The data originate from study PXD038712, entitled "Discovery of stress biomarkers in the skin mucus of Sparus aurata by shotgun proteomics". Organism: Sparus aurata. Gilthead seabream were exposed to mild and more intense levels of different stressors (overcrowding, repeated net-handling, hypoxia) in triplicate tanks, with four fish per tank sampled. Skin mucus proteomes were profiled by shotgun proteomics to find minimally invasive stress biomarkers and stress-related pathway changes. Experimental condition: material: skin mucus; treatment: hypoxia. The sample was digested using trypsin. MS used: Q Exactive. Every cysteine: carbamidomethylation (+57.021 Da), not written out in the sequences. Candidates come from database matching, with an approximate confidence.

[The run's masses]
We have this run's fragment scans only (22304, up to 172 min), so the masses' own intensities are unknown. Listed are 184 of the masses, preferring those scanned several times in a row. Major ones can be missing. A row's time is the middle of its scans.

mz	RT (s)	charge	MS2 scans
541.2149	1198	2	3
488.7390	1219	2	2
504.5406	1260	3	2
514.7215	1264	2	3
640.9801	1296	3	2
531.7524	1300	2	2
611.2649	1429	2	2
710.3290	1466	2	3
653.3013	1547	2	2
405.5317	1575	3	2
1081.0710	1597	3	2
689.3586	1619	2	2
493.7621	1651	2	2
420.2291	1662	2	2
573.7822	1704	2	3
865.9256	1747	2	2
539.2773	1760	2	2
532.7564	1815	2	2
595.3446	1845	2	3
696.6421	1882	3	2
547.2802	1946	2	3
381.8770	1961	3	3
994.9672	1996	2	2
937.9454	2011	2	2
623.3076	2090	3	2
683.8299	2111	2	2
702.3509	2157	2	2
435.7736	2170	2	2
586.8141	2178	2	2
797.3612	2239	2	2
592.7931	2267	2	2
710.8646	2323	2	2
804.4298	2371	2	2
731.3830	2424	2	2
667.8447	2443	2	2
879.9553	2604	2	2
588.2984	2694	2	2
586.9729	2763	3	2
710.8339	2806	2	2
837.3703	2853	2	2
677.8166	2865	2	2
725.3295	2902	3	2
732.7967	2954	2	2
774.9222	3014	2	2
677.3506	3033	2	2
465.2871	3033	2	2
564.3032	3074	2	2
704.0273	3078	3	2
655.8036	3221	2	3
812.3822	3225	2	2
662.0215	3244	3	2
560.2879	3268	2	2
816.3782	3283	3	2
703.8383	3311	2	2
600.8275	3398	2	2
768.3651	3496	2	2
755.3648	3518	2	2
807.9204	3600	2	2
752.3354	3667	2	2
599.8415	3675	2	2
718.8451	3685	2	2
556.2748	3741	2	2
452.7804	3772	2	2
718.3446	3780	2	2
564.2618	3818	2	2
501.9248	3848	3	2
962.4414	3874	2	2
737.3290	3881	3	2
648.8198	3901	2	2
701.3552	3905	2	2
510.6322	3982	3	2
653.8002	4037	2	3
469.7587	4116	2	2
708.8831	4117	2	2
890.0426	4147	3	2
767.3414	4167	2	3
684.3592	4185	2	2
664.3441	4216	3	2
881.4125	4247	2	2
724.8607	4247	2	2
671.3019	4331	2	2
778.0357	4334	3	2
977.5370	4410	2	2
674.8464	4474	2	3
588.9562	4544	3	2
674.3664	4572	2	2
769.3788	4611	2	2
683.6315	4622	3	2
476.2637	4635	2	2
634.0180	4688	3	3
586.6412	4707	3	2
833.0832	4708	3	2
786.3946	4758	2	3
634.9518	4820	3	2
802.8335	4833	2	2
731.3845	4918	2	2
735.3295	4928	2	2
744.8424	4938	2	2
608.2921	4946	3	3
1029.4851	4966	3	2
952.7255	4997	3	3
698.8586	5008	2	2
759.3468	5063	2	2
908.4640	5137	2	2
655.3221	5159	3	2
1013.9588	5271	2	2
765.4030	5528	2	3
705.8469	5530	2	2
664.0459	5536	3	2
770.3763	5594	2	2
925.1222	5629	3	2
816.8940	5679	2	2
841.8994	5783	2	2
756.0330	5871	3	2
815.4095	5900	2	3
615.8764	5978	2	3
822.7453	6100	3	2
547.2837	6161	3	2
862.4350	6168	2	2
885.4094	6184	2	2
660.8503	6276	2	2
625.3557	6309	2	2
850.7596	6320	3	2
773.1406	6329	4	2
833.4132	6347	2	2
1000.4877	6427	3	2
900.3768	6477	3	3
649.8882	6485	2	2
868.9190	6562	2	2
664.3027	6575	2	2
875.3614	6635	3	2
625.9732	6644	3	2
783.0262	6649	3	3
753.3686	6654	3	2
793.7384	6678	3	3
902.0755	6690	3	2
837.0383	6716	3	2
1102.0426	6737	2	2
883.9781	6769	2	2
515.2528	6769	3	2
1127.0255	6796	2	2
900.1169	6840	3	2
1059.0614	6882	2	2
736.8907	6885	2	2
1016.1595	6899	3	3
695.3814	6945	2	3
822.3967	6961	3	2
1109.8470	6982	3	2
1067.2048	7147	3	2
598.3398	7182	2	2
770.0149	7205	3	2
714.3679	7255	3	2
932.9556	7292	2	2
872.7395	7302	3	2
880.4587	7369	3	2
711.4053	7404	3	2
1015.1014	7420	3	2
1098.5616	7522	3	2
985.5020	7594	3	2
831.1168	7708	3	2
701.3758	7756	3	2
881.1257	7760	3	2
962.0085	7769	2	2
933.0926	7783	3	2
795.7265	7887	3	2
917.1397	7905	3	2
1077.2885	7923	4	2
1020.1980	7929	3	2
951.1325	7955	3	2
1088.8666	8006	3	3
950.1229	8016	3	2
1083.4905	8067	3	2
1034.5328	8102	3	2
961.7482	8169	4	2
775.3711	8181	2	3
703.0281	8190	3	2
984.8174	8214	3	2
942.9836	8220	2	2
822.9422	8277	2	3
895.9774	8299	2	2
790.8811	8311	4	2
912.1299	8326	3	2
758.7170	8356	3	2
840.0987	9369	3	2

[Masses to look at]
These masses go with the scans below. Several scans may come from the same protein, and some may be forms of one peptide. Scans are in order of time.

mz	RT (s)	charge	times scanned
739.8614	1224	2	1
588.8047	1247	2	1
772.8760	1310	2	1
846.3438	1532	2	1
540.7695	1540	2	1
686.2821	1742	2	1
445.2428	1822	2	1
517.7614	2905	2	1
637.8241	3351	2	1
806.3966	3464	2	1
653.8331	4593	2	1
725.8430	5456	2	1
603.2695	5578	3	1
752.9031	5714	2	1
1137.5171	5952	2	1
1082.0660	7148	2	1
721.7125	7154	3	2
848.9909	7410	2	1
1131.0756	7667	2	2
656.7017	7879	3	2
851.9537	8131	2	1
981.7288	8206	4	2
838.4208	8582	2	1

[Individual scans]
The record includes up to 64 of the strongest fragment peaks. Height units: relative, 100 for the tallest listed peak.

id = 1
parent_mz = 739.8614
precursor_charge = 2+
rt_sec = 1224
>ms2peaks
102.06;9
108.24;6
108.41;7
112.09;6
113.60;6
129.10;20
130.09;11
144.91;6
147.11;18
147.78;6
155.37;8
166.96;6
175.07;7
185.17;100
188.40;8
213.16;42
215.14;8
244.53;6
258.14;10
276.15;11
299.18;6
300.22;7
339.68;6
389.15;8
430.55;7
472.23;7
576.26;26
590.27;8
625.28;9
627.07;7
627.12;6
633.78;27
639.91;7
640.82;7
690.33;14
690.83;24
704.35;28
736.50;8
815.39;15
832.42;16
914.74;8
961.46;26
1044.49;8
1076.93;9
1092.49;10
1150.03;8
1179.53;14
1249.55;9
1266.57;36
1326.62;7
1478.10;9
Ions assigned:
147.11 y1
276.15 y2
576.26 y5
704.35 y6
832.42 y7
961.46 y8
1092.49 y9
1179.53 y10
590.27 y10 2+
1266.57 y11
633.78 y11 2+
690.33 y12 2+
213.16 b2
129.10 y1-H2O
130.09 y1-NH3
258.14 y2-H2O
815.39 y7-NH3
472.23 y8-H2O 2+
185.17 a2
175.07 int SS
389.15 int MEQ
102.06 imm. E
Top candidate: VLSSMEQKADNEK (confidence 0.99)
From: 14-3-3 domain-containing protein (ywhaz, A0A671TNW1)

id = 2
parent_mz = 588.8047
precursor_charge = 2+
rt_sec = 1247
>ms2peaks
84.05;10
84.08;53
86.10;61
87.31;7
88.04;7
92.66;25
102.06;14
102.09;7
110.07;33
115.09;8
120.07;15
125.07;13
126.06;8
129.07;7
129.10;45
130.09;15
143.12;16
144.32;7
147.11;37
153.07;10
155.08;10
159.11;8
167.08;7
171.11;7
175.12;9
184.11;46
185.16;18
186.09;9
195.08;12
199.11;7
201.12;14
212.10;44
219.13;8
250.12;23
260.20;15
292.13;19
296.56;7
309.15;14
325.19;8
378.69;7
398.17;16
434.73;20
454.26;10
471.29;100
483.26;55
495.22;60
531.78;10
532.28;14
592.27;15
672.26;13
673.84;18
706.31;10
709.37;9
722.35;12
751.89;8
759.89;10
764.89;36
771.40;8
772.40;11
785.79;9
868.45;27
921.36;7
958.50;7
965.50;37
Ions assigned:
147.11 y1
260.20 y2
471.29 y4
771.40 y7
868.45 y8
434.73 y8 2+
965.50 y9
483.26 y9 2+
531.78 y10 2+
212.10 b2
309.15 b3
706.31 b7
129.10 y1-H2O
130.09 y1-NH3
454.26 y4-NH3
195.08 b2-NH3
292.13 b3-NH3
184.11 a2
186.09 int NA
325.19 int PNI
398.17 int PNAD
495.22 int PPNAD
592.27 int PPPNAD
84.08 imm. K-NH3
86.10 imm. L/I
88.04 imm. D
Top candidate: NPPPNADPNIK (confidence 0.99)
From: Far upstream element (FUSE) binding protein 1 (FUBP1, A0A671VBB2)

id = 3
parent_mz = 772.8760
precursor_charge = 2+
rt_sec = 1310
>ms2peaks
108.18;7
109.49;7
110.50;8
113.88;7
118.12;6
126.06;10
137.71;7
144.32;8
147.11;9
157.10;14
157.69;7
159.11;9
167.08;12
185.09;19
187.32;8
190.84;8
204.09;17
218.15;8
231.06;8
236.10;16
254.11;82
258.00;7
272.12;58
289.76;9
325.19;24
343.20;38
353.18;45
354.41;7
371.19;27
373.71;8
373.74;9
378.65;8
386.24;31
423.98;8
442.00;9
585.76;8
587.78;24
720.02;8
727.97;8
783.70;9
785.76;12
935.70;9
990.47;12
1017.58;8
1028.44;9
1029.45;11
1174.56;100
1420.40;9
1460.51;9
Ions assigned:
147.11 y1
218.15 y2
386.24 y4
990.47 y10
1174.56 y12
587.78 y12 2+
185.09 b2
272.12 b3
371.19 b4
167.08 b2-H2O
254.11 b3-H2O
353.18 b4-H2O
157.10 a2
343.20 a4
Top candidate: PSSVPSSTSAEEPAAK (confidence 0.90)
From: PAK1 interacting protein 1 (PAK1IP1, A0A671VCY0)

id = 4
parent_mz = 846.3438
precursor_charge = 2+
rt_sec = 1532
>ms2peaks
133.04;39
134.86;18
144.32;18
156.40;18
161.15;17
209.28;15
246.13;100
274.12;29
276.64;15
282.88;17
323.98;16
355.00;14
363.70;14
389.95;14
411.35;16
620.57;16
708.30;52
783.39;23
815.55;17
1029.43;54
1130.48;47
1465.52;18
Ions assigned:
708.30 y6
1029.43 y9
1130.48 y10
274.12 b2
133.04 a1
246.13 a2
Top candidate: CLCQTGTYGTNCEK (confidence 0.90)
From: Complement component 6, duplicate 2 (LOC115592262, A0A671WTN8)

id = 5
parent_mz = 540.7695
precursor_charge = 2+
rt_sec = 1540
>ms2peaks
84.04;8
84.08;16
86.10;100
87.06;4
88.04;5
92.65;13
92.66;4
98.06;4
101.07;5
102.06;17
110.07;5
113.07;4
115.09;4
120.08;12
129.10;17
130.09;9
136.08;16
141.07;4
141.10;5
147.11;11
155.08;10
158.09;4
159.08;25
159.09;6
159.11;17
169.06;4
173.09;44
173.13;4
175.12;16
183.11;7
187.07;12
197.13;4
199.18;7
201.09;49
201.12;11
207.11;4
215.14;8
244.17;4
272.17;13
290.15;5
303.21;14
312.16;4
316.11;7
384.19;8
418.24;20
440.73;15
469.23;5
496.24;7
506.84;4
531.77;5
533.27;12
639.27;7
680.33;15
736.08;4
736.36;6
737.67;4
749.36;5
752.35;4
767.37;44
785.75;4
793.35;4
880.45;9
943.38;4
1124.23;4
Ions assigned:
147.11 y1
303.21 y2
418.24 y3
533.27 y4
680.33 y5
767.37 y6
384.19 y6 2+
880.45 y7
440.73 y7 2+
201.09 b2
129.10 y1-H2O
130.09 y1-NH3
749.36 y6-H2O
496.24 y8-H2O 2+
173.09 a2
531.77 parent-H2O 2+
173.13 int IS-CO
183.11 int IS-H2O
201.12 int IS
84.04 imm. E-H2O
84.08 imm. K-NH3
86.10 imm. L/I
88.04 imm. D
102.06 imm. E
120.08 imm. F
Top candidate: AEISFDDRK (confidence 0.99)
From: Filamin B (FLNB, A0A671XU40)

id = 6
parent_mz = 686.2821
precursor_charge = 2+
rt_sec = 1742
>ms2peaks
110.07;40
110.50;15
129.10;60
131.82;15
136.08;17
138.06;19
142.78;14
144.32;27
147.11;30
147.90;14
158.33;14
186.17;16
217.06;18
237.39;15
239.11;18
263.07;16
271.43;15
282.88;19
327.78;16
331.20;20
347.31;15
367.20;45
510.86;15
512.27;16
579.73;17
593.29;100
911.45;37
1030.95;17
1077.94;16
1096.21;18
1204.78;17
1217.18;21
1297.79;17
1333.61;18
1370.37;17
Ions assigned:
147.11 y1
367.20 y3
593.29 y5
263.07 b2
129.10 y1-H2O
136.08 imm. Y
Top candidate: M(+15.99)DCQEVPEGYK (confidence 0.90)
From: Filamin B (FLNB, A0A671XU40)

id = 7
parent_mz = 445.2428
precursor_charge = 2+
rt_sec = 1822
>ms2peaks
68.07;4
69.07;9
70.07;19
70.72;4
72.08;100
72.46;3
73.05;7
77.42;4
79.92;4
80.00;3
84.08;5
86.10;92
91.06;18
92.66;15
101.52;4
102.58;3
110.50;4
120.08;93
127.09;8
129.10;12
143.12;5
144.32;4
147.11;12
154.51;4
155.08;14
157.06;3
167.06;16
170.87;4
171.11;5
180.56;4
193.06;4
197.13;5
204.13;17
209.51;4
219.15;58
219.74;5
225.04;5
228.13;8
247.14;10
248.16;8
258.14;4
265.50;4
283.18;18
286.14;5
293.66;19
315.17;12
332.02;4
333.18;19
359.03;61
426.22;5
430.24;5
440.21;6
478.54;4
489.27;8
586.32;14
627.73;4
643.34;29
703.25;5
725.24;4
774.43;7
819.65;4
Ions assigned:
147.11 y1
204.13 y2
333.18 y3
489.27 y5
586.32 y6
293.66 y6 2+
643.34 y7
247.14 b2
129.10 y1-H2O
315.17 y3-H2O
219.15 a2
127.09 int GP-CO
155.08 int GP
286.14 int GVE
440.21 int PGVEG
70.07 imm. P
72.08 imm. V
84.08 imm. K-NH3
120.08 imm. F
Top candidate: VFGPGVEGK (confidence 0.99)
From: Filamin B (FLNB, A0A671XU40)

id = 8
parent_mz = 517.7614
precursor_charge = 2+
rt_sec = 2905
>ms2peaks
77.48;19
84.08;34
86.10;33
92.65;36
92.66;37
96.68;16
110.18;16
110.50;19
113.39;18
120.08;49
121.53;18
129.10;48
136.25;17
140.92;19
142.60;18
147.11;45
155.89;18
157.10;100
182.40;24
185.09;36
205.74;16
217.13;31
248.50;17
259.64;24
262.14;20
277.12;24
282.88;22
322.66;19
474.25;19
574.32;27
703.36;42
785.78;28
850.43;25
Ions assigned:
147.11 y1
262.14 y2
574.32 y5
703.36 y6
850.43 y7
474.25 y8 2+
185.09 b2
129.10 y1-H2O
157.10 a2
84.08 imm. K-NH3
120.08 imm. F
Top candidate: SPFEVNVDK (confidence 0.99)
From: Filamin B (FLNB, A0A671XU40)

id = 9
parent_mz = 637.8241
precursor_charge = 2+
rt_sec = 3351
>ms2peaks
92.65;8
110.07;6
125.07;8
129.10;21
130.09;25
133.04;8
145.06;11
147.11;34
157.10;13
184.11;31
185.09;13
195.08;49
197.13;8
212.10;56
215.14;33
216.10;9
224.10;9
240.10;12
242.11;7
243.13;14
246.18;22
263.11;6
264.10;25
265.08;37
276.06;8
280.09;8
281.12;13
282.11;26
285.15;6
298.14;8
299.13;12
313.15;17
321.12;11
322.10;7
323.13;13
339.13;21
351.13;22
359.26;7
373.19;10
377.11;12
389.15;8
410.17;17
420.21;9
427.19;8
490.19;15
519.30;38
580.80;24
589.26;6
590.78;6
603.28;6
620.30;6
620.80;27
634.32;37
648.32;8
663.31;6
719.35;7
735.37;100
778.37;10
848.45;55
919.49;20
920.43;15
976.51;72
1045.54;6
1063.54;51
Ions assigned:
147.11 y1
246.18 y2
359.26 y3
519.30 y4
634.32 y5
735.37 y6
848.45 y7
919.49 y8
976.51 y9
1063.54 y10
580.80 y11 2+
212.10 b2
299.13 b3
427.19 b5
129.10 y1-H2O
130.09 y1-NH3
1045.54 y10-H2O
195.08 b2-NH3
281.12 b3-H2O
282.11 b3-NH3
339.13 b4-NH3
410.17 b5-NH3
184.11 a2
145.06 int SG
157.10 int PS-CO
185.09 int PS
197.13 int LT-H2O
215.14 int LT
216.10 int SGA
224.10 int PSG-H2O
242.11 int PSG
276.06 int DC
313.15 int PSGA
373.19 int CLV
377.11 int TDC
389.15 int DCL
490.19 int LTDC
133.04 imm. C(cam)
Top candidate: NPSGALTDCLVK (confidence 0.99)
From: Filamin B (FLNB, A0A671XU40)

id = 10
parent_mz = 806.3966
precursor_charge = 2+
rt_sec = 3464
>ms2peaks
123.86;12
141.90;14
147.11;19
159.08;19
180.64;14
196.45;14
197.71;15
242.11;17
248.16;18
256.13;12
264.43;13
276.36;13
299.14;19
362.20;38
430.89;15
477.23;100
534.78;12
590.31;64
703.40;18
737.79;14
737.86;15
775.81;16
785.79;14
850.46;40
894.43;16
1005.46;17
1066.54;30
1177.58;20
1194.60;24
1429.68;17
Ions assigned:
147.11 y1
248.16 y2
362.20 y3
477.23 y4
590.31 y5
703.40 y6
850.46 y7
1066.54 y9
1194.60 y10
159.08 b2
1177.58 y10-NH3
242.11 b3-H2O
299.14 b4-H2O
Top candidate: GTTGTQSEFIIN(+0.98)NTK (confidence 0.80); else GTTGTQSEFIINN(+0.98)TK (confidence 0.20)
The doubt is over which residue is modified.
From: Filamin B (FLNB, A0A671XU40)

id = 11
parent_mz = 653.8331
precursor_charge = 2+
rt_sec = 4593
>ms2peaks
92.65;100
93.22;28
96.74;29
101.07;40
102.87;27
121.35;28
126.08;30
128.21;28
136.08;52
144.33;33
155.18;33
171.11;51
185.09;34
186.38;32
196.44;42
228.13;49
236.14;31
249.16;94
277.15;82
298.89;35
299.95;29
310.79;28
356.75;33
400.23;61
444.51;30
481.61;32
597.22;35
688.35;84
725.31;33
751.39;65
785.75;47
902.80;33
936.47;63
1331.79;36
Ions assigned:
751.39 y7
936.47 y9
171.11 b2
101.07 imm. Q
Top candidate: LGAEGQGFGIAMR (confidence 0.90)
From: Isobutyryl-CoA dehydrogenase, mitochondrial (ACAD8, A0A671WP00)

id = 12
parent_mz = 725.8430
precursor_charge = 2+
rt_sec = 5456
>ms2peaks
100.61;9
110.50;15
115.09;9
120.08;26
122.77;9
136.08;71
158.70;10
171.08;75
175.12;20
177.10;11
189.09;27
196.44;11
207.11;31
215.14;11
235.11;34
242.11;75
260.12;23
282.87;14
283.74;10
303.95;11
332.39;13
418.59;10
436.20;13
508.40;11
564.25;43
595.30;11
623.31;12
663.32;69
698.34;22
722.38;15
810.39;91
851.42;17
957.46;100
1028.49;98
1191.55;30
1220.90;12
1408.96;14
Ions assigned:
175.12 y1
436.20 y3
564.25 y4
663.32 y5
810.39 y6
957.46 y7
1028.49 y8
1191.55 y9
189.09 b2
260.12 b3
171.08 b2-H2O
242.11 b3-H2O
207.11 int AY-CO
235.11 int AY
120.08 imm. F
136.08 imm. Y
Top candidate: TSAYAFFVQTCR (confidence 0.99)
From: High mobility group protein B2 (hmgb2b, A0A671UKL0)

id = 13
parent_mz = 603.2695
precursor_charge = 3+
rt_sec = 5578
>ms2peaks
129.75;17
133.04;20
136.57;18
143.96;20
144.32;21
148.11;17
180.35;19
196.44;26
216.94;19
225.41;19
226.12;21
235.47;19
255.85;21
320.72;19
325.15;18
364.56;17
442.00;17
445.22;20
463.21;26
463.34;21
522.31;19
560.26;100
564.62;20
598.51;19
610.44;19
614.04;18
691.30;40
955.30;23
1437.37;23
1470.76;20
Ions assigned:
463.21 y4
560.26 y5
691.30 y6
226.12 int GPA
133.04 imm. C(cam)
Top candidate: SPFSVDVGPACMPGACR (confidence 0.60)
From: Filamin B (FLNB, A0A671XU40), if the peptide is right

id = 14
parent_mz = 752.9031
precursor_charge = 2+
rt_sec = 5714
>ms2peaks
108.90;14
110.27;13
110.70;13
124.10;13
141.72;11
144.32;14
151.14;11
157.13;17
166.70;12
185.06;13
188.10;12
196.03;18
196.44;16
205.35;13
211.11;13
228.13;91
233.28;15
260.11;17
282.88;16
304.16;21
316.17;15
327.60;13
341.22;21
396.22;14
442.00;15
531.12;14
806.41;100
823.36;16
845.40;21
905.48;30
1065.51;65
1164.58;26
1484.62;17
Ions assigned:
806.41 y7
905.48 y8
1065.51 y9
1164.58 y10
228.13 b2
341.22 b3
211.11 b2-NH3
260.11 int VC
Top candidate: LNIVCVPTSFQAR (confidence 0.90)
From: Ribose-5-phosphate isomerase (RPIA, A0A671Y390)

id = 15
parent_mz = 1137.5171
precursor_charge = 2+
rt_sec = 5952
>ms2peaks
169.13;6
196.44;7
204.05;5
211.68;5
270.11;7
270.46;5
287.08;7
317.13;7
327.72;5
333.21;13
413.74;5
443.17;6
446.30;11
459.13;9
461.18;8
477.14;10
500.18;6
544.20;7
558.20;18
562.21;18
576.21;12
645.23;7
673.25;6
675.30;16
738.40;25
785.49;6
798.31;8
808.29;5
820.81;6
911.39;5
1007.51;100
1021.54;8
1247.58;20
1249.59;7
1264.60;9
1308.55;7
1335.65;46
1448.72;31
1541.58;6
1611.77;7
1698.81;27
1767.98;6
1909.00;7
Ions assigned:
333.21 y3
446.30 y4
738.40 y6
1007.51 y9
1264.60 y11
1335.65 y12
1448.72 y13
1611.77 y14
1698.81 y15
477.14 b5
576.21 b6
1247.58 y11-NH3
459.13 b5-H2O
558.20 b6-H2O
645.23 b7-H2O
808.29 b8-H2O
270.11 int PGD
317.13 int CGV
562.21 int PGDYE
675.30 int PGDYEI
Top candidate: DGSCGVSYIAQEPGDYEISVK (confidence 0.99)
From: Filamin B (FLNB, A0A671XU40)

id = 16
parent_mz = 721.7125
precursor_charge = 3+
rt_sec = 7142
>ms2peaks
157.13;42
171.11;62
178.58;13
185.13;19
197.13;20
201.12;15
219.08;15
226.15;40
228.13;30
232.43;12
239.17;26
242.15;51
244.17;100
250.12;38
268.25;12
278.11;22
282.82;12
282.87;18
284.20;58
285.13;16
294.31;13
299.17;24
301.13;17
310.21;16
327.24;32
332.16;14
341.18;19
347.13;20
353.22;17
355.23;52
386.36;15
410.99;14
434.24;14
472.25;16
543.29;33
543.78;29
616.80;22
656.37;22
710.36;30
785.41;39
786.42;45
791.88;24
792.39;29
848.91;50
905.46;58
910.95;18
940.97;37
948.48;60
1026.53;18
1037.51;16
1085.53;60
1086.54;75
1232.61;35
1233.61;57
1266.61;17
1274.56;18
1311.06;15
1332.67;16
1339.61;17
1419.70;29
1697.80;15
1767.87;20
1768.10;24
Ions assigned:
244.17 y2
472.25 y4
543.29 y5
656.37 y6
785.41 y7
948.48 y8
1085.53 y9
1232.61 y10
616.80 y10 2+
171.11 b2
284.20 b3
355.23 b4
226.15 y2-H2O
341.18 y3-NH3
327.24 a4
242.15 int GLA
299.17 int ALN
1086.54 y9 13C
Top candidate: LGLALNYSVFHYEIANNPK (confidence 0.99)
From: 14-3-3 domain-containing protein (ywhaz, A0A671TNW1)

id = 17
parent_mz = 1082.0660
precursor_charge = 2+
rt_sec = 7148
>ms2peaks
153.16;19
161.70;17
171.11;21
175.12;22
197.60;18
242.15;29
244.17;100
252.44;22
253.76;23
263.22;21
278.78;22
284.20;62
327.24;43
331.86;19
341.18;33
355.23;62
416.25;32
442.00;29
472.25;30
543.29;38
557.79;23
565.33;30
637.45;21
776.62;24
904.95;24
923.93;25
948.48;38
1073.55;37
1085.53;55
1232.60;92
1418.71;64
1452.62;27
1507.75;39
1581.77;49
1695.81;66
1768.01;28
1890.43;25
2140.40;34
Same neutral mass as scan 16, at another charge and at about the same time. Recurring here: scan 16's b3, b4, y2, y4, y5, y8, y9 and y10.
Ions assigned:
244.17 y2
472.25 y4
543.29 y5
948.48 y8
1085.53 y9
1232.60 y10
1418.71 y12
1581.77 y13
1695.81 y14
904.95 y15 2+
171.11 b2
284.20 b3
355.23 b4
1507.75 b13
341.18 y3-NH3
565.33 b6-NH3
327.24 a4
1073.55 parent-NH3 2+
242.15 int GLA
Top candidate: LGLALNYSVFHYEIANNPK (confidence 0.99)
From: 14-3-3 domain-containing protein (ywhaz, A0A671TNW1)

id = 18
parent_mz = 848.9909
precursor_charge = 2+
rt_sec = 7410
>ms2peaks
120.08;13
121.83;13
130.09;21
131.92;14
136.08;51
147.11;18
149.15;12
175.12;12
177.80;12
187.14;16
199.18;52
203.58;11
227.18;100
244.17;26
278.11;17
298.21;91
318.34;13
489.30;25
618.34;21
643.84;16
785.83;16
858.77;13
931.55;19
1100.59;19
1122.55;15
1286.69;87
Ions assigned:
147.11 y1
489.30 y4
618.34 y5
931.55 y8
1286.69 y11
643.84 y11 2+
227.18 b2
298.21 b3
130.09 y1-NH3
199.18 a2
Top candidate: LLALPEELTVETQLK (confidence 0.99)
From: Tumor necrosis factor receptor type 1-associated DEATH domain protein (TRADD, A0A2R2YUP0)

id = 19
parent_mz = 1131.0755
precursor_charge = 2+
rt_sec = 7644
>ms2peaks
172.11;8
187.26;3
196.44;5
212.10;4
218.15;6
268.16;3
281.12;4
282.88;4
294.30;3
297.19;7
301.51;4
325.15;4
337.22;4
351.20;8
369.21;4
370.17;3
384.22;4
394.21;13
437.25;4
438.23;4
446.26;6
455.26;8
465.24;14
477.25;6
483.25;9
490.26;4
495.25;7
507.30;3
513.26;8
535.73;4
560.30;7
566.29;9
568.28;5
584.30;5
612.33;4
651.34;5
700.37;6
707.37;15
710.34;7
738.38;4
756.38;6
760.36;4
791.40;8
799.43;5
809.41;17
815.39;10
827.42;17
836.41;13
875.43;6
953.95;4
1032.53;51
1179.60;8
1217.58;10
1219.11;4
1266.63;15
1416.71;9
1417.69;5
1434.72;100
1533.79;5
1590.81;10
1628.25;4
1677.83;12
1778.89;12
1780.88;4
Ions assigned:
218.15 y2
446.26 y4
560.30 y5
707.37 y6
836.41 y7
1032.53 y9
1179.60 y10
1266.63 y11
1434.72 y13
1533.79 y14
1590.81 y15
1677.83 y16
1778.89 y17
370.17 b5
483.25 b6
584.30 b7
827.42 b10
1416.71 y13-H2O
1417.69 y13-NH3
465.24 b6-H2O
566.29 b7-H2O
710.34 b9-H2O
809.41 b10-H2O
455.26 a6
799.43 a10
212.10 int GPG
268.16 int PGL
369.21 int PGLT
513.26 int PGLTSG
700.37 int PVEFNI
Top candidate: ASGPGLTSGVPASFPVEFNIDAK (confidence 0.99)
From: Filamin B (FLNB, A0A671XU40)

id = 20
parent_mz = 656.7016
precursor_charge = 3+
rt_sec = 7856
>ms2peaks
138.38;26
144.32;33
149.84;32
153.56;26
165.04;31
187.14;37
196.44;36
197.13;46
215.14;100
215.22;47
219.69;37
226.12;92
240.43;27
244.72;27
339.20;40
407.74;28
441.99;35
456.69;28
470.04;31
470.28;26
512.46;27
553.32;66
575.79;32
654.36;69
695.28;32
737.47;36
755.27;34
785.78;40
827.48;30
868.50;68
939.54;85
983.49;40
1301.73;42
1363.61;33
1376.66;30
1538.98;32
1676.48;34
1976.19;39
Ions assigned:
553.32 y5
654.36 y6
868.50 y8
939.54 y9
470.28 y9 2+
215.14 a2
339.20 int PQL
Top candidate: EISPQLFTIATLTGHAIR (confidence 0.60)
From: Zgc:152830 (zgc:152830, A0A671U9K6), if the peptide is right

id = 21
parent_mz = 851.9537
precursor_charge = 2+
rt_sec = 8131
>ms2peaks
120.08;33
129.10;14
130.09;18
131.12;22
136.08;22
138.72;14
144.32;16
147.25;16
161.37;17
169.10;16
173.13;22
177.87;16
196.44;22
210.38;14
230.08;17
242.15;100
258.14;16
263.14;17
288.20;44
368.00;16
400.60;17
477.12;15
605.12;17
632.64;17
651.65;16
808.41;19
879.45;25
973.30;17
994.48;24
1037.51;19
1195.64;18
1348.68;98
Ions assigned:
288.20 y2
879.45 y7
994.48 y8
1348.68 y12
242.15 b2
258.14 int TGV
136.08 imm. Y
Top candidate: IQLPTGVDAYLEDLR (confidence 0.90)
From: Complement component 5 (c5, A0A671TKG8)

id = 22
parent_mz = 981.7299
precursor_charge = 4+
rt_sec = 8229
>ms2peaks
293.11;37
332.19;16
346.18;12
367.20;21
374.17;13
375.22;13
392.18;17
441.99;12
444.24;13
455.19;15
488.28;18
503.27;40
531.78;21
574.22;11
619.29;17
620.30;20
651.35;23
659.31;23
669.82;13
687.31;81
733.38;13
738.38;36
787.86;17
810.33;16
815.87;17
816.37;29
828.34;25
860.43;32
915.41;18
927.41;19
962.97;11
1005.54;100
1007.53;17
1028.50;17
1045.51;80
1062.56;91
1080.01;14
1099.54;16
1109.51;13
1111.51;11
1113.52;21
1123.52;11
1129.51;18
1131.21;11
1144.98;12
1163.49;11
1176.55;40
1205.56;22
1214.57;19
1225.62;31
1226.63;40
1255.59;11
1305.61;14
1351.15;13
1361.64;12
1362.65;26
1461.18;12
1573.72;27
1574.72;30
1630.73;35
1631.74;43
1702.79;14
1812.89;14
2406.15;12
Ions assigned:
332.19 y3
488.28 y5
651.35 y6
738.38 y7
1005.54 y10
503.27 y10 2+
1062.56 y11
531.78 y11 2+
1225.62 y12
574.22 b5
687.31 b6
669.82 b12 2+
1214.57 b22 2+
1631.74 b14-NH3
816.37 b14-NH3 2+
1113.52 b20-H2O 2+
1205.56 b22-H2O 2+
1255.59 b23-NH3 2+
1305.61 b24-H2O 2+
659.31 a6
1226.63 y12 13C
Top candidate: YN(+0.98)GTHIPESPLQFYVNHASSPSVTAYGPGLSYGVANK (confidence 0.85)
From: Filamin B (FLNB, A0A671XU40)

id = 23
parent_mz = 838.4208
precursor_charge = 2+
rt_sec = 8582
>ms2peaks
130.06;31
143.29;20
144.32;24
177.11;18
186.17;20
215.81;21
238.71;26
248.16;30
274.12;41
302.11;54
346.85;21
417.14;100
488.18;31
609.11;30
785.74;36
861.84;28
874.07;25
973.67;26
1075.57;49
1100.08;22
Ions assigned:
248.16 y2
1075.57 y9
302.11 b2
417.14 b3
488.18 b4
274.12 a2
Top candidate: DWDALNENIMLLTK (confidence 0.90)
From: 26S proteasome non-ATPase regulatory subunit 12 (PSMD12, A0A2R2YUM9)

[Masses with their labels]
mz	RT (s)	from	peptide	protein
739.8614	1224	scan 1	VLSSMEQKADNEK	ywhaz
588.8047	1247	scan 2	NPPPNADPNIK	FUBP1
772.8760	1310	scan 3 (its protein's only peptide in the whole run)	PSSVPSSTSAEEPAAK	PAK1IP1 (rests on one peptide)
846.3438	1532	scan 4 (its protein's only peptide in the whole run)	CLCQTGTYGTNCEK	Complement component 6, duplicate 2 (A0A671WTN8) (rests on one peptide)
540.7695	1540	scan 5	AEISFDDRK	FLNB
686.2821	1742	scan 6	M(+15.99)DCQEVPEGYK	FLNB
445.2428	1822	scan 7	VFGPGVEGK	FLNB
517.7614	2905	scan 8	SPFEVNVDK	FLNB
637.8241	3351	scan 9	NPSGALTDCLVK	FLNB
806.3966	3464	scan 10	GTTGTQSEFIIN(+0.98)NTK (site uncertain)	FLNB
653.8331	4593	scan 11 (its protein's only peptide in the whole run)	LGAEGQGFGIAMR	ACAD8 (rests on one peptide)
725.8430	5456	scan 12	TSAYAFFVQTCR	hmgb2b
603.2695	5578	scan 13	SPFSVDVGPACMPGACR (uncertain)	FLNB, if the peptide is right
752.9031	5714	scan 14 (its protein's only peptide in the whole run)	LNIVCVPTSFQAR	RPIA (rests on one peptide)
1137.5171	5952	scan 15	DGSCGVSYIAQEPGDYEISVK	FLNB
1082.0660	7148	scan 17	LGLALNYSVFHYEIANNPK	ywhaz
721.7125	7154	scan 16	LGLALNYSVFHYEIANNPK	ywhaz
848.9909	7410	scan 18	LLALPEELTVETQLK	TRADD
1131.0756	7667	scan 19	ASGPGLTSGVPASFPVEFNIDAK	FLNB
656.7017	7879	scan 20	EISPQLFTIATLTGHAIR (uncertain)	Zgc:152830 (A0A671U9K6), if the peptide is right
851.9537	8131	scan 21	IQLPTGVDAYLEDLR	Complement component 5 (A0A671TKG8)
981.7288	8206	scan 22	YN(+0.98)GTHIPESPLQFYVNHASSPSVTAYGPGLSYGVANK	FLNB
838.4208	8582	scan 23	DWDALNENIMLLTK	PSMD12

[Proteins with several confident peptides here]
- Scans 1, 16 and 17: 2 peptides of 14-3-3 domain-containing protein (ywhaz, A0A671TNW1). These scans cover residues 63-75 and 169-187 of its 247 residues.
- Scans 5, 6, 7, 8, 9, 10, 15, 19 and 22: 9 peptides of Filamin B (FLNB, A0A671XU40). These scans cover residues 338-346, 1230-1238, 1269-1280, 1519-1541, 1803-1839, 2237-2266, 2398-2412 and 2430-2440 of its 2605 residues. Scan 13 may belong here too.